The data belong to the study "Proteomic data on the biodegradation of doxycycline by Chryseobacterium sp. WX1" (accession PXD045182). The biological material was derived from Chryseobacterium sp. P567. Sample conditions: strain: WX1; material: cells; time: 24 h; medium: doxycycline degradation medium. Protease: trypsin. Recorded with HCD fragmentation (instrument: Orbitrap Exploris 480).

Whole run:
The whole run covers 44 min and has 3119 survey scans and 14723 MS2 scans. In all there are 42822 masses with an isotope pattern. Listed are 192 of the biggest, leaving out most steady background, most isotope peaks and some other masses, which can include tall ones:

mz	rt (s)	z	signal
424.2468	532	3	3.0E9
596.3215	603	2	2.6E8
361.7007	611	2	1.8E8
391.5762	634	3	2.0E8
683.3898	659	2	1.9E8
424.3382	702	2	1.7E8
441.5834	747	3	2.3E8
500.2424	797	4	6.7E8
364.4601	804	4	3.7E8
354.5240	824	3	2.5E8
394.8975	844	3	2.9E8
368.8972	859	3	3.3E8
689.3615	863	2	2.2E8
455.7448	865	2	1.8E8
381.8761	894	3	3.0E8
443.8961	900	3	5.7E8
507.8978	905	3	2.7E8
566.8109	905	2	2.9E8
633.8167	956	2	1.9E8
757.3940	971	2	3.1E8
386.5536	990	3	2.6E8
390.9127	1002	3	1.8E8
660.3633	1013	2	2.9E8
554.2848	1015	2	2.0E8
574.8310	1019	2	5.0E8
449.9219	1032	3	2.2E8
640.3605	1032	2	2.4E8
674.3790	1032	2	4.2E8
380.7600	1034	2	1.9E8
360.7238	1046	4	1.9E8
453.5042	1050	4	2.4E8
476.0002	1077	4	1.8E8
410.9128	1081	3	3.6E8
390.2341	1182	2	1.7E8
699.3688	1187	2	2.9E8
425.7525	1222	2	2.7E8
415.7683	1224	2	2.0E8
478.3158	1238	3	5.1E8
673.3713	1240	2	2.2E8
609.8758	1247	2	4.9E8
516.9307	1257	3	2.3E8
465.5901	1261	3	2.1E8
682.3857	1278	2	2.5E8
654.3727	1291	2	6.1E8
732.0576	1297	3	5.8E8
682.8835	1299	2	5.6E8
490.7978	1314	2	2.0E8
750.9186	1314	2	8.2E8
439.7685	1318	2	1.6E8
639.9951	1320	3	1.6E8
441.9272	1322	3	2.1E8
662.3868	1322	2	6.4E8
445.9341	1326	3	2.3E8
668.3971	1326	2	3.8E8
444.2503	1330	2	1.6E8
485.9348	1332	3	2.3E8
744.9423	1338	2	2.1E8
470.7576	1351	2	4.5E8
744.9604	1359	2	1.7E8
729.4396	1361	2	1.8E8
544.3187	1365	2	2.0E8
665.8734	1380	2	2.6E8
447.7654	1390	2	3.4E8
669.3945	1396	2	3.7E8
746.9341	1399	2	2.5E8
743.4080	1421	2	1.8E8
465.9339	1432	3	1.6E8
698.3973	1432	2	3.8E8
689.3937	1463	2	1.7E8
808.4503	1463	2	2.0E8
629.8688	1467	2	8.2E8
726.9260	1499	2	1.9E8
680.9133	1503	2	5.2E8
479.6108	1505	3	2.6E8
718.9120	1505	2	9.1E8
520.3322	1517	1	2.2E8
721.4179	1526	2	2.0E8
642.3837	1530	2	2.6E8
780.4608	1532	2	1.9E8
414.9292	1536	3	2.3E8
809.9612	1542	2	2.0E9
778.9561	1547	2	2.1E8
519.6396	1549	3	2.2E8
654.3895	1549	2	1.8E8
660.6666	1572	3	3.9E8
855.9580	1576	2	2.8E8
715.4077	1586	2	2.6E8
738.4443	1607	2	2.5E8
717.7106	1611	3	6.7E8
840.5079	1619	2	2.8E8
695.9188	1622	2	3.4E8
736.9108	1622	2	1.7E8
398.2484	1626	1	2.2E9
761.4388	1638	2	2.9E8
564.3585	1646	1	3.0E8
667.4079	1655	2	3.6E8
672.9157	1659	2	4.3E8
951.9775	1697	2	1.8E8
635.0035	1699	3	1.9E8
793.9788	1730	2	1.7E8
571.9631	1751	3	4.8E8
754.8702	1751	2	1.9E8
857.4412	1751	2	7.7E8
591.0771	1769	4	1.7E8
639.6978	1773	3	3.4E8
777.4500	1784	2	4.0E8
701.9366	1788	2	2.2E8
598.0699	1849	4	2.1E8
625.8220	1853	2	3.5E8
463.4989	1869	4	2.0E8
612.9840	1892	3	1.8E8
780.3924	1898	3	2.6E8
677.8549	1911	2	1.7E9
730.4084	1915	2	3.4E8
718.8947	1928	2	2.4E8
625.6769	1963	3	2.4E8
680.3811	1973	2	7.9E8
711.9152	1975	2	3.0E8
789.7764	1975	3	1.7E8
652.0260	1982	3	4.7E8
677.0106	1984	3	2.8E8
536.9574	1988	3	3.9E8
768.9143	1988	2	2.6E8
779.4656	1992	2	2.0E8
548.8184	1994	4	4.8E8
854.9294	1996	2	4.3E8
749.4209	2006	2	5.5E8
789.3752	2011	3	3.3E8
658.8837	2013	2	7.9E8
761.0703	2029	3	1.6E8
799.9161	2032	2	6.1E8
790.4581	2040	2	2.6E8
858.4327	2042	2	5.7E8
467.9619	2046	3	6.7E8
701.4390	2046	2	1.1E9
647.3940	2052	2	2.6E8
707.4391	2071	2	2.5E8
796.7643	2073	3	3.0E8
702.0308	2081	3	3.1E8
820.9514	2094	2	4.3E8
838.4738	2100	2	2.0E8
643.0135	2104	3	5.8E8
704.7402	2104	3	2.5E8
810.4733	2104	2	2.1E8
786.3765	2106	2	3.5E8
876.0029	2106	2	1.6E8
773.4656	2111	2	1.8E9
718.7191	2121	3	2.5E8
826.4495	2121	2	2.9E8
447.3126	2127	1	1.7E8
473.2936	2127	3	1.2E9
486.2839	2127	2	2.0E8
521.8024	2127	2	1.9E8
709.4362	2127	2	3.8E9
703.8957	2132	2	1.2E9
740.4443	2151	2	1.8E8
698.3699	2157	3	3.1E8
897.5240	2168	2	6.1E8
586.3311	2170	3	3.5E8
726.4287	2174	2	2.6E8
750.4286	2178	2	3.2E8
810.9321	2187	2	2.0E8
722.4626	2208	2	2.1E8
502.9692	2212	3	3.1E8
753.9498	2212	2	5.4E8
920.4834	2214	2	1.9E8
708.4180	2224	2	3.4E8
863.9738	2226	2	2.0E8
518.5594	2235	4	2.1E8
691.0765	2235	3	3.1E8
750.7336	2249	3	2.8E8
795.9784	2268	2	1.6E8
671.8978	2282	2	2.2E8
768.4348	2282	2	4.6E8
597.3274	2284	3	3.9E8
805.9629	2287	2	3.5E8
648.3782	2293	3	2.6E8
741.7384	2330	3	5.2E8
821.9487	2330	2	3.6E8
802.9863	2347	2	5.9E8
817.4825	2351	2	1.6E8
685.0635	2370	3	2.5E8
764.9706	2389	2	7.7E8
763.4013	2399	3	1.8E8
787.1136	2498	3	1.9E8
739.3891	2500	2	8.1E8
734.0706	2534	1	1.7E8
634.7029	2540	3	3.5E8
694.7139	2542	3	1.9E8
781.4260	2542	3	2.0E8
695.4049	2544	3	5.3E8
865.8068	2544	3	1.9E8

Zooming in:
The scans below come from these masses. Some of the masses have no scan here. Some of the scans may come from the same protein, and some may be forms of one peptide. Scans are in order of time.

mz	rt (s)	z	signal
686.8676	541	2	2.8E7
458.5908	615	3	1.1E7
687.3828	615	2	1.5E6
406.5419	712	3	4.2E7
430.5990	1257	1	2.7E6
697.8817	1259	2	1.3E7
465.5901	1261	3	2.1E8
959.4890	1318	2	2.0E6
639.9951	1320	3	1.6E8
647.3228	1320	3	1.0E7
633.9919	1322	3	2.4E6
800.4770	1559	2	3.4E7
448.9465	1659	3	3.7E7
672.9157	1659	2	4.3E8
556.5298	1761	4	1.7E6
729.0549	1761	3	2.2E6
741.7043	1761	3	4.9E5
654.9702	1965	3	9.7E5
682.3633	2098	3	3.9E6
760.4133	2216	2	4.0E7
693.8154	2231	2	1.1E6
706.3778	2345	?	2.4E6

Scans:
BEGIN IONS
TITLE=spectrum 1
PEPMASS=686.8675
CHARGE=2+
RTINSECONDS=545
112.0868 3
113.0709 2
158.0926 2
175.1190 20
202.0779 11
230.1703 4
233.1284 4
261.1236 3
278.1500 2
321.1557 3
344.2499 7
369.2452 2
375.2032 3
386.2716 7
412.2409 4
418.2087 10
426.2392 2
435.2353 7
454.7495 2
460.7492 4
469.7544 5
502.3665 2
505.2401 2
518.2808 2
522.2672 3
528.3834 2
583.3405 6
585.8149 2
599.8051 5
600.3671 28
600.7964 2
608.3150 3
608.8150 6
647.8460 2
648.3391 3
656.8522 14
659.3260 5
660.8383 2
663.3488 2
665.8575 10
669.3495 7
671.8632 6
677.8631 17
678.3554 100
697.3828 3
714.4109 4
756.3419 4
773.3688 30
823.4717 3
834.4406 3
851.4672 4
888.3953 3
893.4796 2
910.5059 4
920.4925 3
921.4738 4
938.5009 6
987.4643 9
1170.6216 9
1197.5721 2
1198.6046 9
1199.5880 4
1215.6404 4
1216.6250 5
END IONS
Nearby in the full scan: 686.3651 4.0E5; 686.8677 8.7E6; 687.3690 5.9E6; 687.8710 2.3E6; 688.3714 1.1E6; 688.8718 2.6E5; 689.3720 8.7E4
Fragment matches: 175.1190 -> y1; 435.2353 -> y3; 522.2672 -> y4; 659.3260 -> y5; 773.3688 -> y6; 888.3953 -> y7; 987.4643 -> y8; 386.2716 -> b1; 600.3671 -> b3; 714.4109 -> b4; 851.4672 -> b5; 426.2392 -> b5++; 938.5009 -> b6; 469.7544 -> b6++; 518.2808 -> b7++; 158.0926 -> y1-NH3; 321.1557 -> y2-NH3; 418.2087 -> y3-NH3; 505.2401 -> y4-NH3; 756.3419 -> y6-NH3; 583.3405 -> b3-NH3; 697.3828 -> b4-NH3; 834.4406 -> b5-NH3; 920.4925 -> b6-H2O; 921.4738 -> b6-NH3; 460.7492 -> b6-H2O++; 823.4717 -> a5; 910.5059 -> a6; 677.8631 -> parent-H2O++; 678.3554 -> parent-NH3++; 233.1284 -> internal-PY-CO; 261.1236 -> internal-PY; 112.0868 -> R-NH3 immonium; 230.1703 -> intact tag
Ranking: {"(+229.16)-RVDNHSPYR": 0.99}
Source protein: OmpA family protein (EU348_05920, A0A411DK54, Chryseobacterium indologenes)

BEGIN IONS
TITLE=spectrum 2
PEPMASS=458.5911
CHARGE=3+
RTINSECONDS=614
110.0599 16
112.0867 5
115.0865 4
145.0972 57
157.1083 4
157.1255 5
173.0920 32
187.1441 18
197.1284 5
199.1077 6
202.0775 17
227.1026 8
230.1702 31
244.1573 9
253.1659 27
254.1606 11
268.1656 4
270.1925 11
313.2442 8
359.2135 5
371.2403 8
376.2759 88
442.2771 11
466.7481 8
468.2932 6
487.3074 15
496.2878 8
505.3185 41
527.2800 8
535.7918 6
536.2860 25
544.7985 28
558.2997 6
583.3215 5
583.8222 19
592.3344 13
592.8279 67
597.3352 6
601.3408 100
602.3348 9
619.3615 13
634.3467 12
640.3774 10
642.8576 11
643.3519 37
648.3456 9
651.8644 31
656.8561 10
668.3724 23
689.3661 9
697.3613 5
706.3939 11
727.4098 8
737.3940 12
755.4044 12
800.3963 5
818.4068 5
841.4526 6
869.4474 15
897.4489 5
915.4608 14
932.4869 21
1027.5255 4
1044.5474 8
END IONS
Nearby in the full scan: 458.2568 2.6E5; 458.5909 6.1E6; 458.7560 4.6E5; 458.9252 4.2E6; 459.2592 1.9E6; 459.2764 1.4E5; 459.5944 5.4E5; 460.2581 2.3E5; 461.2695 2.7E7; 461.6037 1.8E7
Fragment matches: 376.2759 -> y1; 505.3185 -> y2; 253.1659 -> y2++; 619.3615 -> y3; 706.3939 -> y4; 932.4869 -> y6; 466.7481 -> y6++; 544.7985 -> y7++; 601.3408 -> y8++; 651.8644 -> y9++; 173.0920 -> b2; 442.2771 -> b4; 668.3724 -> b6; 755.4044 -> b7; 869.4474 -> b8; 487.3074 -> y2-H2O; 244.1573 -> y2-H2O++; 602.3348 -> y3-NH3; 689.3661 -> y4-NH3; 818.4068 -> y5-NH3; 915.4608 -> y6-NH3; 535.7918 -> y7-H2O++; 536.2860 -> y7-NH3++; 592.3344 -> y8-H2O++; 592.8279 -> y8-NH3++; 642.8576 -> y9-H2O++; 643.3519 -> y9-NH3++; 268.1656 -> b3-H2O; 737.3940 -> b7-H2O; 145.0972 -> a2; 640.3774 -> a6; 727.4098 -> a7; 841.4526 -> a8; 199.1077 -> internal-PE-CO; 227.1026 -> internal-PE; 254.1606 -> internal-RP; 270.1925 -> internal-IR; 371.2403 -> internal-TIR; 468.2932 -> internal-TIRP; 496.2878 -> internal-IRPE; 112.0867 -> R-NH3 immonium; 230.1702 -> intact tag
Ranking: {"ATIRPESNEK(+229.16)": 0.99}
Source protein: OmpA family protein (EU348_05920, A0A411DK54, Chryseobacterium indologenes)

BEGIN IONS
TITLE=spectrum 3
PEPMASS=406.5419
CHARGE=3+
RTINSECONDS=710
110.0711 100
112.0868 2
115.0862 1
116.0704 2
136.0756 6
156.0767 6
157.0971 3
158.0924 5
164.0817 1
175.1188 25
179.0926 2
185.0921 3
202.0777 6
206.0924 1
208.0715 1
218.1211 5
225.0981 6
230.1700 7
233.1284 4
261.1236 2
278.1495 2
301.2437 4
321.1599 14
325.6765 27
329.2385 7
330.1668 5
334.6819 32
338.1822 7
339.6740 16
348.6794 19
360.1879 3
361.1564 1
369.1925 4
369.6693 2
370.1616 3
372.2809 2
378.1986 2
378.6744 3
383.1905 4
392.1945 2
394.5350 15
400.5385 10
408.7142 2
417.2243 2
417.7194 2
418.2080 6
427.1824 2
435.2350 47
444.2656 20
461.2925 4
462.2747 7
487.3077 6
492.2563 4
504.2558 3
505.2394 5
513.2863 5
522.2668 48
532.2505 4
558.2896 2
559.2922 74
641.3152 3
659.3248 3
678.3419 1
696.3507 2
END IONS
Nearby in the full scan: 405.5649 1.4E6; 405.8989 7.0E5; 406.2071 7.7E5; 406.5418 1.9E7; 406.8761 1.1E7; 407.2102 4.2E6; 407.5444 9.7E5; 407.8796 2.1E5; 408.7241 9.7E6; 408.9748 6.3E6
Against scan 1, this peptide measures about 155.12 Da lighter. Shared peaks include that scan's y1, y3, y4 and y5. Shifted by that mass, divided by the ion's charge: that scan's b4 to 559.2922 (b3 here), b5 to 696.3507 (b4 here), b5++ to 348.6794 (b4++ here), b6++ to 392.1945 (b5++ here).
Fragment matches: 175.1188 -> y1; 338.1822 -> y2; 435.2350 -> y3; 218.1211 -> y3++; 522.2668 -> y4; 659.3248 -> y5; 330.1668 -> y5++; 329.2385 -> b1; 444.2656 -> b2; 559.2922 -> b3; 696.3507 -> b4; 348.6794 -> b4++; 392.1945 -> b5++; 158.0924 -> y1-NH3; 417.2243 -> y3-H2O; 418.2080 -> y3-NH3; 504.2558 -> y4-H2O; 505.2394 -> y4-NH3; 641.3152 -> y5-H2O; 378.6744 -> y6-H2O++; 678.3419 -> b4-H2O; 339.6740 -> b4-H2O++; 383.1905 -> b5-H2O++; 301.2437 -> a1; 400.5385 -> parent-H2O+++; 157.0971 -> internal-SP-CO; 185.0921 -> internal-SP; 225.0981 -> internal-HS; 233.1284 -> internal-PY-CO; 261.1236 -> internal-PY; 110.0711 -> H immonium; 112.0868 -> R-NH3 immonium; 136.0756 -> Y immonium; 230.1700 -> intact tag
Ranking: {"(+229.16)-VDN(+0.98)HSPYR": 0.99}
Source protein: OmpA family protein (EU348_05920, A0A411DK54, Chryseobacterium indologenes)

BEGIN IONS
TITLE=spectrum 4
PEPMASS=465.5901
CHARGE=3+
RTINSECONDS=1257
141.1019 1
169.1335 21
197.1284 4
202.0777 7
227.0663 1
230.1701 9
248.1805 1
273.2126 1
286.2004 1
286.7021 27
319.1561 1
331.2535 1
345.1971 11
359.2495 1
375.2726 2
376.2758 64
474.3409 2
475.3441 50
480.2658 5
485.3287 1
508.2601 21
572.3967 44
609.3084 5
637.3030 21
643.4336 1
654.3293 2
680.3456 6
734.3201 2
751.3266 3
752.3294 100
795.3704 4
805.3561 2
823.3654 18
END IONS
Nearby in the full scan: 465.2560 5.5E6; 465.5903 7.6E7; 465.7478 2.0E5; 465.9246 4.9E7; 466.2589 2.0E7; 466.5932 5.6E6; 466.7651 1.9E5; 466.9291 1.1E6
Fragment matches: 376.2758 -> y1; 475.3441 -> y2; 572.3967 -> y3; 286.7021 -> y3++; 643.4336 -> y4; 345.1971 -> b1; 508.2601 -> b2; 637.3030 -> b3; 752.3294 -> b4; 823.3654 -> b5; 359.2495 -> y1-NH3; 734.3201 -> b4-H2O; 805.3561 -> b5-H2O; 480.2658 -> a2; 609.3084 -> a3; 795.3704 -> a5; 169.1335 -> internal-PV-CO; 197.1284 -> internal-PV; 230.1701 -> intact tag
Ranking: {"(+229.16)-DYEDAPVK(+229.16)": 0.99}
Source protein: OmpA family protein (EU348_05920, A0A411DK54, Chryseobacterium indologenes)

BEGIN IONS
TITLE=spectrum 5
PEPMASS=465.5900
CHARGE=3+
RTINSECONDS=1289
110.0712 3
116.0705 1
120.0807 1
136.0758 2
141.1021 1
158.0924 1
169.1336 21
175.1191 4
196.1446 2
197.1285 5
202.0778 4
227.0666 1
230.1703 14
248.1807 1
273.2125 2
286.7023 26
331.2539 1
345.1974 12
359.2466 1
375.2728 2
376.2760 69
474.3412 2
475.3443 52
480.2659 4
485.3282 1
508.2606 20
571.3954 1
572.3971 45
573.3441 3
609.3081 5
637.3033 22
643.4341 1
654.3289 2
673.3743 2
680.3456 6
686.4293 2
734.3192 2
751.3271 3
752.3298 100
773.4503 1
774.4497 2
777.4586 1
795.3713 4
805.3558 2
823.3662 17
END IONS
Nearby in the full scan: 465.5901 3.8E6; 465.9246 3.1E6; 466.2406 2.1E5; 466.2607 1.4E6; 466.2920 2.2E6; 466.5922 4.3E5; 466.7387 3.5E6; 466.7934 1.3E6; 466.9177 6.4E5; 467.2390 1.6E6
The same precursor as scan 4. Shared peaks include that scan's b3, b4, b5, y1, y2, y3, y3++ and y4.
Fragment matches: 376.2760 -> y1; 475.3443 -> y2; 572.3971 -> y3; 286.7023 -> y3++; 643.4341 -> y4; 345.1974 -> b1; 508.2606 -> b2; 637.3033 -> b3; 752.3298 -> b4; 823.3662 -> b5; 359.2466 -> y1-NH3; 734.3192 -> b4-H2O; 805.3558 -> b5-H2O; 480.2659 -> a2; 609.3081 -> a3; 795.3713 -> a5; 169.1336 -> internal-PV-CO; 197.1285 -> internal-PV; 136.0758 -> Y immonium; 230.1703 -> intact tag
Ranking: {"(+229.16)-DYEDAPVK(+229.16)": 0.99}
Source protein: OmpA family protein (EU348_05920, A0A411DK54, Chryseobacterium indologenes)

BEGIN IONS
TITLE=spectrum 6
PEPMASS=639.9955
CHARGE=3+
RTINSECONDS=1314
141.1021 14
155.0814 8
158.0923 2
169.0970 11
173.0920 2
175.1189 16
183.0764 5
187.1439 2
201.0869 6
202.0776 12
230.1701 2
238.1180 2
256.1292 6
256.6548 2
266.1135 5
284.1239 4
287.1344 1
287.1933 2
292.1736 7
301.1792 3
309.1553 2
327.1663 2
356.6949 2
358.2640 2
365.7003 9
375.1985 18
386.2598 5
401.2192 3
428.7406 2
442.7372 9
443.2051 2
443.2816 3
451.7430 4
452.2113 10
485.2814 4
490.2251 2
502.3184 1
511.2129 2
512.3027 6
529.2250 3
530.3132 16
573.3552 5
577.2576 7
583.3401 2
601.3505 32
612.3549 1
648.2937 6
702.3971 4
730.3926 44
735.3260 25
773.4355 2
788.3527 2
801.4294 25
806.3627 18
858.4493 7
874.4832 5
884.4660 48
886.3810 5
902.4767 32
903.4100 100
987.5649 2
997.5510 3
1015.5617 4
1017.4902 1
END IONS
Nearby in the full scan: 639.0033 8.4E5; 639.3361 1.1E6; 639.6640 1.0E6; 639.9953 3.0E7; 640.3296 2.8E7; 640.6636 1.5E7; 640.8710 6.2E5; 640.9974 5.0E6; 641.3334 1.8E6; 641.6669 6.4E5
Fragment matches: 175.1189 -> y1; 375.1985 -> y3; 490.2251 -> y4; 577.2576 -> y5; 648.2937 -> y6; 735.3260 -> y7; 806.3627 -> y8; 903.4100 -> y9; 452.2113 -> y9++; 287.1933 -> b1; 386.2598 -> b2; 443.2816 -> b3; 530.3132 -> b4; 601.3505 -> b5; 730.3926 -> b6; 801.4294 -> b7; 902.4767 -> b8; 1015.5617 -> b9; 158.0923 -> y1-NH3; 287.1344 -> y2-NH3; 788.3527 -> y8-H2O; 886.3810 -> y9-NH3; 443.2051 -> y9-H2O++; 512.3027 -> b4-H2O; 583.3401 -> b5-H2O; 884.4660 -> b8-H2O; 997.5510 -> b9-H2O; 358.2640 -> a2; 502.3184 -> a4; 573.3552 -> a5; 702.3971 -> a6; 773.4355 -> a7; 874.4832 -> a8; 987.5649 -> a9; 141.1021 -> internal-PA-CO; 155.0814 -> internal-AT-H2O; 169.0970 -> internal-PA; 173.0920 -> internal-AT; 183.0764 -> internal-AE-H2O; 201.0869 -> internal-AE; 238.1180 -> internal-PAS-H2O; 256.1292 -> internal-PAS; 327.1663 -> internal-PASA; 529.2250 -> internal-PASASD; 230.1701 -> intact tag
Ranking: {"(+229.16)-GVGSAEATIPASASDAER": 0.99}
Source protein: OmpA family protein (EU348_05920, A0A411DK54, Chryseobacterium indologenes)

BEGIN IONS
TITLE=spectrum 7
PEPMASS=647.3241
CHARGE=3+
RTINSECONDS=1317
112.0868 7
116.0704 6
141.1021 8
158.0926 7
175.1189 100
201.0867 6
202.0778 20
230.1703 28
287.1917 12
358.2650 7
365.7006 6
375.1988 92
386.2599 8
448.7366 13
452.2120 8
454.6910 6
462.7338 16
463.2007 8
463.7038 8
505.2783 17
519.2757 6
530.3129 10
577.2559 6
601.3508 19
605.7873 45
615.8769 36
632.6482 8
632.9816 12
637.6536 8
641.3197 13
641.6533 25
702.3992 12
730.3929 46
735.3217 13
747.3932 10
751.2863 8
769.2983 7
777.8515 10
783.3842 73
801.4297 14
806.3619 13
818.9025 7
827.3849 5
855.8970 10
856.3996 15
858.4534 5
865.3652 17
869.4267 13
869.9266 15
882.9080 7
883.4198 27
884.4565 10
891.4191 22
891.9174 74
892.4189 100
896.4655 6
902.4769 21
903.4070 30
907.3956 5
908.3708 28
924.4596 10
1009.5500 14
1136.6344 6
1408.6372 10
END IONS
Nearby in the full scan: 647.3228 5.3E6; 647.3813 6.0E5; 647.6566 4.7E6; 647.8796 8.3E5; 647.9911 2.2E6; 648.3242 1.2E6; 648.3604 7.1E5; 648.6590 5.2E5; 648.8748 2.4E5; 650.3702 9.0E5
Fragment matches: nothing assigned
Ranking: unidentified

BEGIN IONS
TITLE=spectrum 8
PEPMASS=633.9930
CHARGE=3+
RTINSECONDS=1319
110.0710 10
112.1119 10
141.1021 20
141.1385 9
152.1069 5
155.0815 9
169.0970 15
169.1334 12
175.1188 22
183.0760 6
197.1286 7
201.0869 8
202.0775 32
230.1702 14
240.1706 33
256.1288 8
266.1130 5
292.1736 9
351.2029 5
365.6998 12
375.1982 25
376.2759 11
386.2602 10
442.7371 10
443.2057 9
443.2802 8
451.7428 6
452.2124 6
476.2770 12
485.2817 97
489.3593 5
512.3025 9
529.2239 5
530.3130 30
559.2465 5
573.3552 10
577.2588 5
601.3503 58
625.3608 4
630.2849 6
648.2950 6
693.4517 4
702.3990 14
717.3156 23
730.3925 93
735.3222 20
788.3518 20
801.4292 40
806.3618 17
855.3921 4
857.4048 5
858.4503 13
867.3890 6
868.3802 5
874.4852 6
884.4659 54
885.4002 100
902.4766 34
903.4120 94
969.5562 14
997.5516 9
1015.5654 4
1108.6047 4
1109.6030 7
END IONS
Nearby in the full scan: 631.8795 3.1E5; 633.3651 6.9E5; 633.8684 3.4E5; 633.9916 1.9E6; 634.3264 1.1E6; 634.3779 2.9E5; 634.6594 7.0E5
Fragment matches: nothing assigned
Ranking: not identified

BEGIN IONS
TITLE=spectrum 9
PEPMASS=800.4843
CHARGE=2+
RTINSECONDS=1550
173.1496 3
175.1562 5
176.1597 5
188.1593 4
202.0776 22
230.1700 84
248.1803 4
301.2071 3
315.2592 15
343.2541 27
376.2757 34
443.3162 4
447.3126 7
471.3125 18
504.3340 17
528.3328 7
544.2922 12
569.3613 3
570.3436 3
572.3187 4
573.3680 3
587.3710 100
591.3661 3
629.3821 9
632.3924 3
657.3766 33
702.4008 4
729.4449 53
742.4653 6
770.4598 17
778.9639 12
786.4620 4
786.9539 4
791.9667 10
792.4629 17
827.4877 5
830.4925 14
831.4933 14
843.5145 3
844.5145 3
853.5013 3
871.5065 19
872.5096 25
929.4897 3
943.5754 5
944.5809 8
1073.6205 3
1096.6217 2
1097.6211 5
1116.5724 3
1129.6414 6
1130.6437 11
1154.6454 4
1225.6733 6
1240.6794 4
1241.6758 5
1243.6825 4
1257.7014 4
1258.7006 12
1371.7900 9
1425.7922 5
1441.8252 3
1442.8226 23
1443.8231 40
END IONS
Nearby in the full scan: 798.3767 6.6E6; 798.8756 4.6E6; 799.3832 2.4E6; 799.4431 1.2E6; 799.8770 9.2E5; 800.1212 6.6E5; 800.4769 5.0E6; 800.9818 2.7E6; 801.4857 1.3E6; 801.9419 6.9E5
Fragment matches: 376.2757 -> y1; 447.3126 -> y2; 504.3340 -> y3; 632.3924 -> y4; 729.4449 -> y5; 830.4925 -> y6; 943.5754 -> y7; 1129.6414 -> y9; 1257.7014 -> y10; 343.2541 -> b1; 471.3125 -> b2; 528.3328 -> b3; 657.3766 -> b4; 770.4598 -> b5; 871.5065 -> b6; 1096.6217 -> b8; 1240.6794 -> y10-NH3; 853.5013 -> b6-H2O; 315.2592 -> a1; 443.3162 -> a2; 629.3821 -> a4; 742.4653 -> a5; 843.5145 -> a6; 791.9667 -> parent-NH3++; 230.1700 -> intact tag; 792.4629 -> parent-NH3++ isotope; 831.4933 -> y6 isotope; 1241.6758 -> y10-NH3 isotope
Ranking: {"(+229.16)-LQGEITPQGAK(+229.16)": 0.90}
Source protein: UDP-N-acetylglucosamine 1-carboxyvinyltransferase (murA, A0A411DK22, Chryseobacterium indologenes)

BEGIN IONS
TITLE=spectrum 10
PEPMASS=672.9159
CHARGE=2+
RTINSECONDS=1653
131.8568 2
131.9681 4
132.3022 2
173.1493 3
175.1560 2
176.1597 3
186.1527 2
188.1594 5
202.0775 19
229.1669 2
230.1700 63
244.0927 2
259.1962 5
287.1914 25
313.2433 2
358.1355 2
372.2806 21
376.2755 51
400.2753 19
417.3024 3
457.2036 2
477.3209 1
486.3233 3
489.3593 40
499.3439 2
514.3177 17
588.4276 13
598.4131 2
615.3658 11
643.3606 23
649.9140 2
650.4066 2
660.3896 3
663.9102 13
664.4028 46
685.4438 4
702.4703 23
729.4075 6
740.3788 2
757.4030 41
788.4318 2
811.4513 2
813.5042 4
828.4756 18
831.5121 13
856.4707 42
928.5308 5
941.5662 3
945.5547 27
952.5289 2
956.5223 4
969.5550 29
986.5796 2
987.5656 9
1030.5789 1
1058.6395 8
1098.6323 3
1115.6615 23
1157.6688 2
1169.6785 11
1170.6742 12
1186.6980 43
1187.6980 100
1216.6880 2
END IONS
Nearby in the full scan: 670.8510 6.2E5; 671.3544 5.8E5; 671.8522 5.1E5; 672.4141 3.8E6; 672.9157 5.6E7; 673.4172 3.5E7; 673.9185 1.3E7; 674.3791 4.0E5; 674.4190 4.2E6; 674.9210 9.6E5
Fragment matches: 376.2755 -> y1; 489.3593 -> y2; 588.4276 -> y3; 702.4703 -> y4; 831.5121 -> y5; 945.5547 -> y6; 1058.6395 -> y7; 287.1914 -> b1; 400.2753 -> b2; 514.3177 -> b3; 643.3606 -> b4; 757.4030 -> b5; 856.4707 -> b6; 969.5550 -> b7; 685.4438 -> y4-NH3; 928.5308 -> y6-NH3; 740.3788 -> b5-NH3; 952.5289 -> b7-NH3; 259.1962 -> a1; 372.2806 -> a2; 486.3233 -> a3; 615.3658 -> a4; 729.4075 -> a5; 828.4756 -> a6; 941.5662 -> a7; 663.9102 -> parent-H2O++; 664.4028 -> parent-NH3++; 244.0927 -> internal-NQ(+0.98); 358.1355 -> internal-NQ(+0.98)N; 457.2036 -> internal-NQ(+0.98)NV; 230.1700 -> intact tag
Ranking: {"(+229.16)-GINQ(+0.98)NVLK(+229.16)": 0.99}
Source protein: OmpA family protein (EU348_05920, A0A411DK54, Chryseobacterium indologenes)

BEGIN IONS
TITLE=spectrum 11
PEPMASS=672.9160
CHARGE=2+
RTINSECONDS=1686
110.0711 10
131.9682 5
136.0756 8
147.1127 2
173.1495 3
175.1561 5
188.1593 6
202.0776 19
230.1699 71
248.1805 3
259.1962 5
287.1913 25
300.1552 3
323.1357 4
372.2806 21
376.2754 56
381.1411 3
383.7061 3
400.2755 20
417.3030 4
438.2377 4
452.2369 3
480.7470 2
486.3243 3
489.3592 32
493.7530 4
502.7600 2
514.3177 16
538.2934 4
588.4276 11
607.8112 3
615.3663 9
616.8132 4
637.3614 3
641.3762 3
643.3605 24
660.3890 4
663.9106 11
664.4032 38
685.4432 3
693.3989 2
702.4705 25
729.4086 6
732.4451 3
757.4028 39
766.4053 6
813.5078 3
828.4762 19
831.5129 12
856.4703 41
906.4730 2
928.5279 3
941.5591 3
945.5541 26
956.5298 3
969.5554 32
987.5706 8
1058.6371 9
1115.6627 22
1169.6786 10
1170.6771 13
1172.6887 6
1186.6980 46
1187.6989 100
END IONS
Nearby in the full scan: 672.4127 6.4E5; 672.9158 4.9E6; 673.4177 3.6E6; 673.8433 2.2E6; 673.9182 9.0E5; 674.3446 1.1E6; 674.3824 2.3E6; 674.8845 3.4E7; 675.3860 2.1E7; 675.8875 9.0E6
Same precursor as scan 10. The peaks in common include scan 10's b7, y1, y2, y3, y4, y5, y6 and y7.
Fragment matches: 376.2754 -> y1; 489.3592 -> y2; 588.4276 -> y3; 702.4705 -> y4; 831.5129 -> y5; 945.5541 -> y6; 1058.6371 -> y7; 287.1913 -> b1; 400.2755 -> b2; 514.3177 -> b3; 643.3605 -> b4; 757.4028 -> b5; 856.4703 -> b6; 969.5554 -> b7; 685.4432 -> y4-NH3; 928.5279 -> y6-NH3; 259.1962 -> a1; 372.2806 -> a2; 486.3243 -> a3; 615.3663 -> a4; 729.4086 -> a5; 828.4762 -> a6; 941.5591 -> a7; 663.9106 -> parent-H2O++; 664.4032 -> parent-NH3++; 230.1699 -> intact tag
Ranking: {"(+229.16)-GINQ(+0.98)NVLK(+229.16)": 0.99}
Source protein: OmpA family protein (EU348_05920, A0A411DK54, Chryseobacterium indologenes)

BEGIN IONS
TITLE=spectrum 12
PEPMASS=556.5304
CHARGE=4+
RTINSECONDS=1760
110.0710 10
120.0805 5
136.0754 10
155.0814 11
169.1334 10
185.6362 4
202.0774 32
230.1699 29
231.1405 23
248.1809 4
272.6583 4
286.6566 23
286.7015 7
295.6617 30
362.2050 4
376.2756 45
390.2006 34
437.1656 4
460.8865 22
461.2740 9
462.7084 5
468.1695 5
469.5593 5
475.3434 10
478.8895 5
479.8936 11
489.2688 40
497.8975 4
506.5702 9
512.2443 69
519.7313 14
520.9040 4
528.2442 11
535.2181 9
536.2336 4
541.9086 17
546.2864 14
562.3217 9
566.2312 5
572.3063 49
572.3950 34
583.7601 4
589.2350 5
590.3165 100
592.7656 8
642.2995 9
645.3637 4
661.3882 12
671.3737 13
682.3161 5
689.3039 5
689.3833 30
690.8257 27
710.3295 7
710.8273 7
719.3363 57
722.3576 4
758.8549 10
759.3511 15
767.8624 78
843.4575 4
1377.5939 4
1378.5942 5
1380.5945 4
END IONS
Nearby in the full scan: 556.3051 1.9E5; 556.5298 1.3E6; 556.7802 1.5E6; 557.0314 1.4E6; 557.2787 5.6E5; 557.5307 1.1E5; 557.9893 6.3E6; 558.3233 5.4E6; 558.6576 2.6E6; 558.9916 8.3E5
Fragment matches: 376.2756 -> y1; 475.3434 -> y2; 572.3950 -> y3; 286.7015 -> y3++; 592.7656 -> y8++; 642.2995 -> y9++; 690.8257 -> y10++; 719.3363 -> y11++; 767.8624 -> y12++; 390.2006 -> b1; 489.2688 -> b2; 590.3165 -> b3; 689.3833 -> b4; 843.4575 -> b6; 583.7601 -> y8-H2O++; 682.3161 -> y10-NH3++; 710.3295 -> y11-H2O++; 710.8273 -> y11-NH3++; 758.8549 -> y12-H2O++; 759.3511 -> y12-NH3++; 572.3063 -> b3-H2O; 671.3737 -> b4-H2O; 362.2050 -> a1; 461.2740 -> a2; 562.3217 -> a3; 661.3882 -> a4; 155.0814 -> internal-PG; 230.1699 -> intact tag
Ranking: {"(+229.16)-C(+57.02)VTVPGPVENNGC(+57.02)PVK(+229.16) with a calcium ion in place of two protons (+37.947 Da) (unlocalised)": 0.90}
Source protein: a variant or close relative of OmpA family protein (EU348_05920, A0A411DK54, Chryseobacterium indologenes)

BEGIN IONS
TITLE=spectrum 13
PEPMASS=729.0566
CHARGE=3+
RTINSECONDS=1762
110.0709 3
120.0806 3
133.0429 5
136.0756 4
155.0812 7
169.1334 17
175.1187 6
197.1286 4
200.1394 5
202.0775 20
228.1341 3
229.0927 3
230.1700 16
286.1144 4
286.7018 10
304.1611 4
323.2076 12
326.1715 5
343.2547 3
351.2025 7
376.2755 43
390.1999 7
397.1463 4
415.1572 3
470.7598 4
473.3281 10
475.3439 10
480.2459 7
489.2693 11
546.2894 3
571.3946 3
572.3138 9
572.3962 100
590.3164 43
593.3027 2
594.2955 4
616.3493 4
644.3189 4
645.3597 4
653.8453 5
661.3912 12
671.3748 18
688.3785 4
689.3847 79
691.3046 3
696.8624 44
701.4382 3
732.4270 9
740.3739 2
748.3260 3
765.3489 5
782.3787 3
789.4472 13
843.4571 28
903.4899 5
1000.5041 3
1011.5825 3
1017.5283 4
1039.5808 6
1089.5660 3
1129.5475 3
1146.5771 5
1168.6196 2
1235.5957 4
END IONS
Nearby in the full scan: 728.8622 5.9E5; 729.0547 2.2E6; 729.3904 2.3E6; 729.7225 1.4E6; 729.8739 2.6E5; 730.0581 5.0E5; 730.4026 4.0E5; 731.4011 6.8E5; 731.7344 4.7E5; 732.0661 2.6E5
Compared with scan 12, this peptide measures about 37.94 Da lighter. Shared peaks include scan 12's b2, b3, b4, b6, y1, y2, y3 and y3++.
Fragment matches: 376.2755 -> y1; 475.3439 -> y2; 572.3962 -> y3; 286.7018 -> y3++; 732.4270 -> y4; 789.4472 -> y5; 903.4899 -> y6; 1017.5283 -> y7; 1146.5771 -> y8; 390.1999 -> b1; 489.2693 -> b2; 590.3164 -> b3; 689.3847 -> b4; 843.4571 -> b6; 1039.5808 -> b8; 1168.6196 -> b9; 1000.5041 -> y7-NH3; 1129.5475 -> y8-NH3; 740.3739 -> y12-NH3++; 671.3748 -> b4-H2O; 661.3912 -> a4; 1011.5825 -> a8; 155.0812 -> internal-PG; 169.1334 -> internal-VP-CO; 197.1286 -> internal-VP; 229.0927 -> internal-NN; 286.1144 -> internal-NNG; 326.1715 -> internal-PVE; 351.2025 -> internal-VPGP; 415.1572 -> internal-ENNG; 480.2459 -> internal-PGPVE; 133.0429 -> C(cam) immonium; 230.1700 -> intact tag
Ranking: {"(+229.16)-C(+57.02)VTVPGPVENNGC(+57.02)PVK(+229.16)": 0.99}
Source protein: a variant or close relative of OmpA family protein (EU348_05920, A0A411DK54, Chryseobacterium indologenes)

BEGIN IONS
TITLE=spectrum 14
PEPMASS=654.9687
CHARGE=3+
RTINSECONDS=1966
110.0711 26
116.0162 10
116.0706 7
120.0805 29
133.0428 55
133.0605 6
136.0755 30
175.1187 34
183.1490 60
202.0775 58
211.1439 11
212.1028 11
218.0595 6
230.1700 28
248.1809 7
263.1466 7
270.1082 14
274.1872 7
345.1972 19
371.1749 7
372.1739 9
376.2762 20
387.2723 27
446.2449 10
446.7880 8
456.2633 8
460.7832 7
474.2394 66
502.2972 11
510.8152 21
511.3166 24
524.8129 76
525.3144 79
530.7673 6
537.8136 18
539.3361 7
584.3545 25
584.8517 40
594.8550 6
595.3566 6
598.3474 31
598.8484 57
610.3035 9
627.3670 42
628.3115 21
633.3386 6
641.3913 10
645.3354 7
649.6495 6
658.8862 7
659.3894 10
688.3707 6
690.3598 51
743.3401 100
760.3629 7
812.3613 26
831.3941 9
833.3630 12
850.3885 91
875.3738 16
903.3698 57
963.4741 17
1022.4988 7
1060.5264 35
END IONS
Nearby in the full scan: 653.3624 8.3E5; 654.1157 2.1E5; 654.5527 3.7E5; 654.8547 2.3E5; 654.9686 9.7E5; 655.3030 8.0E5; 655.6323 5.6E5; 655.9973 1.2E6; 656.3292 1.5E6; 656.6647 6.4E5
Fragment matches: 175.1187 -> y1; 274.1872 -> y2; 387.2723 -> y3; 502.2972 -> y4; 633.3386 -> y5; 690.3598 -> y6; 850.3885 -> y7; 963.4741 -> y8; 1060.5264 -> y9; 530.7673 -> y9++; 345.1972 -> b1; 474.2394 -> b2; 628.3115 -> b4; 743.3401 -> b5; 903.3698 -> b6; 833.3630 -> y7-NH3; 610.3035 -> b4-H2O; 446.2449 -> a2; 875.3738 -> a6; 270.1082 -> internal-PGD; 371.1749 -> internal-C(+57.02)PI; 133.0428 -> C(cam) immonium; 230.1700 -> intact tag
Ranking: {"(+229.16)-DEPGDC(+57.02)PIC(+57.02)GMDLVR": 0.99}
Source protein: Cadmium-translocating P-type ATPase (cadA, A0A411DTI4, Chryseobacterium indologenes)

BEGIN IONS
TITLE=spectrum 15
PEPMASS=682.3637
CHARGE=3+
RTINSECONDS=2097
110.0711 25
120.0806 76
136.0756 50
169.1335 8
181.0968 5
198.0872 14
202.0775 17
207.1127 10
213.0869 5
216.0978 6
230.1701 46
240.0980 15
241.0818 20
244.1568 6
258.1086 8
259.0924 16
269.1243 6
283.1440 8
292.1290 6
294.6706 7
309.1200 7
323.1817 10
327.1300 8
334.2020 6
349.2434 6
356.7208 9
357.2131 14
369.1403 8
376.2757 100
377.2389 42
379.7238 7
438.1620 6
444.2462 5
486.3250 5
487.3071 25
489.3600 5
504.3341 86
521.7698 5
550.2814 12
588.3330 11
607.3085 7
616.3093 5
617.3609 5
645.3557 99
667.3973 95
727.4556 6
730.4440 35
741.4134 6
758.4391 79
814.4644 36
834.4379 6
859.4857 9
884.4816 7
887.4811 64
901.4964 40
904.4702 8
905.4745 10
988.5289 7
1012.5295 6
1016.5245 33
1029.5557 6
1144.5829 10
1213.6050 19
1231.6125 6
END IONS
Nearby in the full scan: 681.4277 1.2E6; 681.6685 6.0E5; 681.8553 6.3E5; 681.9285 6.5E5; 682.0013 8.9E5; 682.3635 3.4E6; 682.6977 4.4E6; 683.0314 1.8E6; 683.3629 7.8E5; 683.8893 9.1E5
Fragment matches: 376.2757 -> y1; 504.3341 -> y2; 667.3973 -> y3; 334.2020 -> y3++; 814.4644 -> y4; 901.4964 -> y5; 1029.5557 -> y6; 377.2389 -> b1; 588.3330 -> b3; 645.3557 -> b4; 758.4391 -> b5; 887.4811 -> b6; 1016.5245 -> b7; 1144.5829 -> b8; 1231.6125 -> b9; 486.3250 -> y2-H2O; 487.3071 -> y2-NH3; 244.1568 -> y2-NH3++; 1012.5295 -> y6-NH3; 741.4134 -> b5-NH3; 1213.6050 -> b9-H2O; 349.2434 -> a1; 617.3609 -> a4; 730.4440 -> a5; 859.4857 -> a6; 988.5289 -> a7; 198.0872 -> internal-QS-H2O; 216.0978 -> internal-QS; 240.0980 -> internal-EQ-H2O; 241.0818 -> internal-EE-H2O; 258.1086 -> internal-EQ; 259.0924 -> internal-EE; 269.1243 -> internal-PNG; 292.1290 -> internal-YQ; 120.0806 -> F immonium; 136.0756 -> Y immonium; 230.1701 -> intact tag
Ranking: {"(+229.16)-FPNGIEEQSFYQK(+229.16)": 0.99}
Source protein: DNA ligase (ATP) (ligD, A0AAD0YWT0, Chryseobacterium indologenes)

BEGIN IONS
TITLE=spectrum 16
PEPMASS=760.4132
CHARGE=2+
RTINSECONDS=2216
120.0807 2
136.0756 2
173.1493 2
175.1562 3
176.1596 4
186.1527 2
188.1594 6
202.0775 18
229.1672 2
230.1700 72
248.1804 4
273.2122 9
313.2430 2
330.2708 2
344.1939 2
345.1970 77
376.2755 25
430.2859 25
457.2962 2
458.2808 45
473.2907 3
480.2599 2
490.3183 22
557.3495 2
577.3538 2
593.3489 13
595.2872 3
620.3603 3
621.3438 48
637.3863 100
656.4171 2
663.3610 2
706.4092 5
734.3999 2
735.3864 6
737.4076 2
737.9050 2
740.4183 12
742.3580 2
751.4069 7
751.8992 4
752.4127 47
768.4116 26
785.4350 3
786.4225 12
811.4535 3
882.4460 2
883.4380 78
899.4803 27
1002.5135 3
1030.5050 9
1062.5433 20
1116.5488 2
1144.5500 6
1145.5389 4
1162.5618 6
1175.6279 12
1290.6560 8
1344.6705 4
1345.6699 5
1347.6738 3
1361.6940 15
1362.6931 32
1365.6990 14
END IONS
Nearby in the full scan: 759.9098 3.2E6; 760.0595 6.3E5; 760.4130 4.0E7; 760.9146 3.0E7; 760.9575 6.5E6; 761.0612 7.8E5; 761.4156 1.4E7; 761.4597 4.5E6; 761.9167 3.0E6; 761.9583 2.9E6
Fragment matches: 376.2755 -> y1; 490.3183 -> y2; 637.3863 -> y3; 752.4127 -> y4; 899.4803 -> y5; 1062.5433 -> y6; 1175.6279 -> y7; 345.1970 -> b1; 458.2808 -> b2; 621.3438 -> b3; 768.4116 -> b4; 883.4380 -> b5; 1030.5050 -> b6; 1144.5500 -> b7; 473.2907 -> y2-NH3; 620.3603 -> y3-NH3; 734.3999 -> y4-H2O; 735.3864 -> y4-NH3; 430.2859 -> a2; 593.3489 -> a3; 740.4183 -> a4; 1002.5135 -> a6; 1116.5488 -> a7; 751.4069 -> parent-H2O++; 751.8992 -> parent-NH3++; 120.0807 -> F immonium; 136.0756 -> Y immonium; 230.1700 -> intact tag
Ranking: {"(+229.16)-DIYFN(+0.98)FNK(+229.16)": 0.99}
Source protein: OmpA family protein (EU348_05920, A0A411DK54, Chryseobacterium indologenes)

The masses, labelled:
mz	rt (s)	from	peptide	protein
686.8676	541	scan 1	(+229.16)-RVDNHSPYR	OmpA family protein (A0A411DK54)
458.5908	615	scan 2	ATIRPESNEK(+229.16)	OmpA family protein (A0A411DK54)
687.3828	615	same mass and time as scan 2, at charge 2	ATIRPESNEK(+229.16)	OmpA family protein (A0A411DK54)
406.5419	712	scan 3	(+229.16)-VDN(+0.98)HSPYR	OmpA family protein (A0A411DK54)
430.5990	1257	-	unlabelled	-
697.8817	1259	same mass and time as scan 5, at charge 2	(+229.16)-DYEDAPVK(+229.16)	OmpA family protein (A0A411DK54)
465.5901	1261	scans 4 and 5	(+229.16)-DYEDAPVK(+229.16)	OmpA family protein (A0A411DK54)
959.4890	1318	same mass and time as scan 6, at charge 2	(+229.16)-GVGSAEATIPASASDAER	OmpA family protein (A0A411DK54)
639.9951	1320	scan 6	(+229.16)-GVGSAEATIPASASDAER	OmpA family protein (A0A411DK54)
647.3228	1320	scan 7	unlabelled	-
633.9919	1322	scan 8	unlabelled	-
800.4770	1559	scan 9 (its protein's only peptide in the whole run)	(+229.16)-LQGEITPQGAK(+229.16)	murA (rests on one peptide)
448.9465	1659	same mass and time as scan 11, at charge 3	(+229.16)-GINQ(+0.98)NVLK(+229.16)	OmpA family protein (A0A411DK54)
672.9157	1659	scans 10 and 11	(+229.16)-GINQ(+0.98)NVLK(+229.16)	OmpA family protein (A0A411DK54)
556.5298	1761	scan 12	(+229.16)-C(+57.02)VTVPGPVENNGC(+57.02)PVK(+229.16) and a calcium ion in place of two protons (+37.947 Da), position not fixed by the fragments	a variant or close relative of OmpA family protein (A0A411DK54)
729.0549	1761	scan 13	(+229.16)-C(+57.02)VTVPGPVENNGC(+57.02)PVK(+229.16)	a variant or close relative of OmpA family protein (A0A411DK54)
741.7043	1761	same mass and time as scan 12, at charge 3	(+229.16)-C(+57.02)VTVPGPVENNGC(+57.02)PVK(+229.16) plus a calcium ion in place of two protons (+37.947 Da), site not determined	a variant or close relative of OmpA family protein (A0A411DK54)
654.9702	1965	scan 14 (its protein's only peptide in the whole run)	(+229.16)-DEPGDC(+57.02)PIC(+57.02)GMDLVR	cadA (rests on one peptide)
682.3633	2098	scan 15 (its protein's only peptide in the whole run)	(+229.16)-FPNGIEEQSFYQK(+229.16)	ligD (rests on one peptide)
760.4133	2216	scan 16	(+229.16)-DIYFN(+0.98)FNK(+229.16)	OmpA family protein (A0A411DK54)
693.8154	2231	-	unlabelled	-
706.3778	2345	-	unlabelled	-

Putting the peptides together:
- Scans 1, 2, 3, 4, 5, 6, 10, 11, 12, 13 and 16: 8 peptides of OmpA family protein (EU348_05920, A0A411DK54, Chryseobacterium indologenes) or of its close relatives.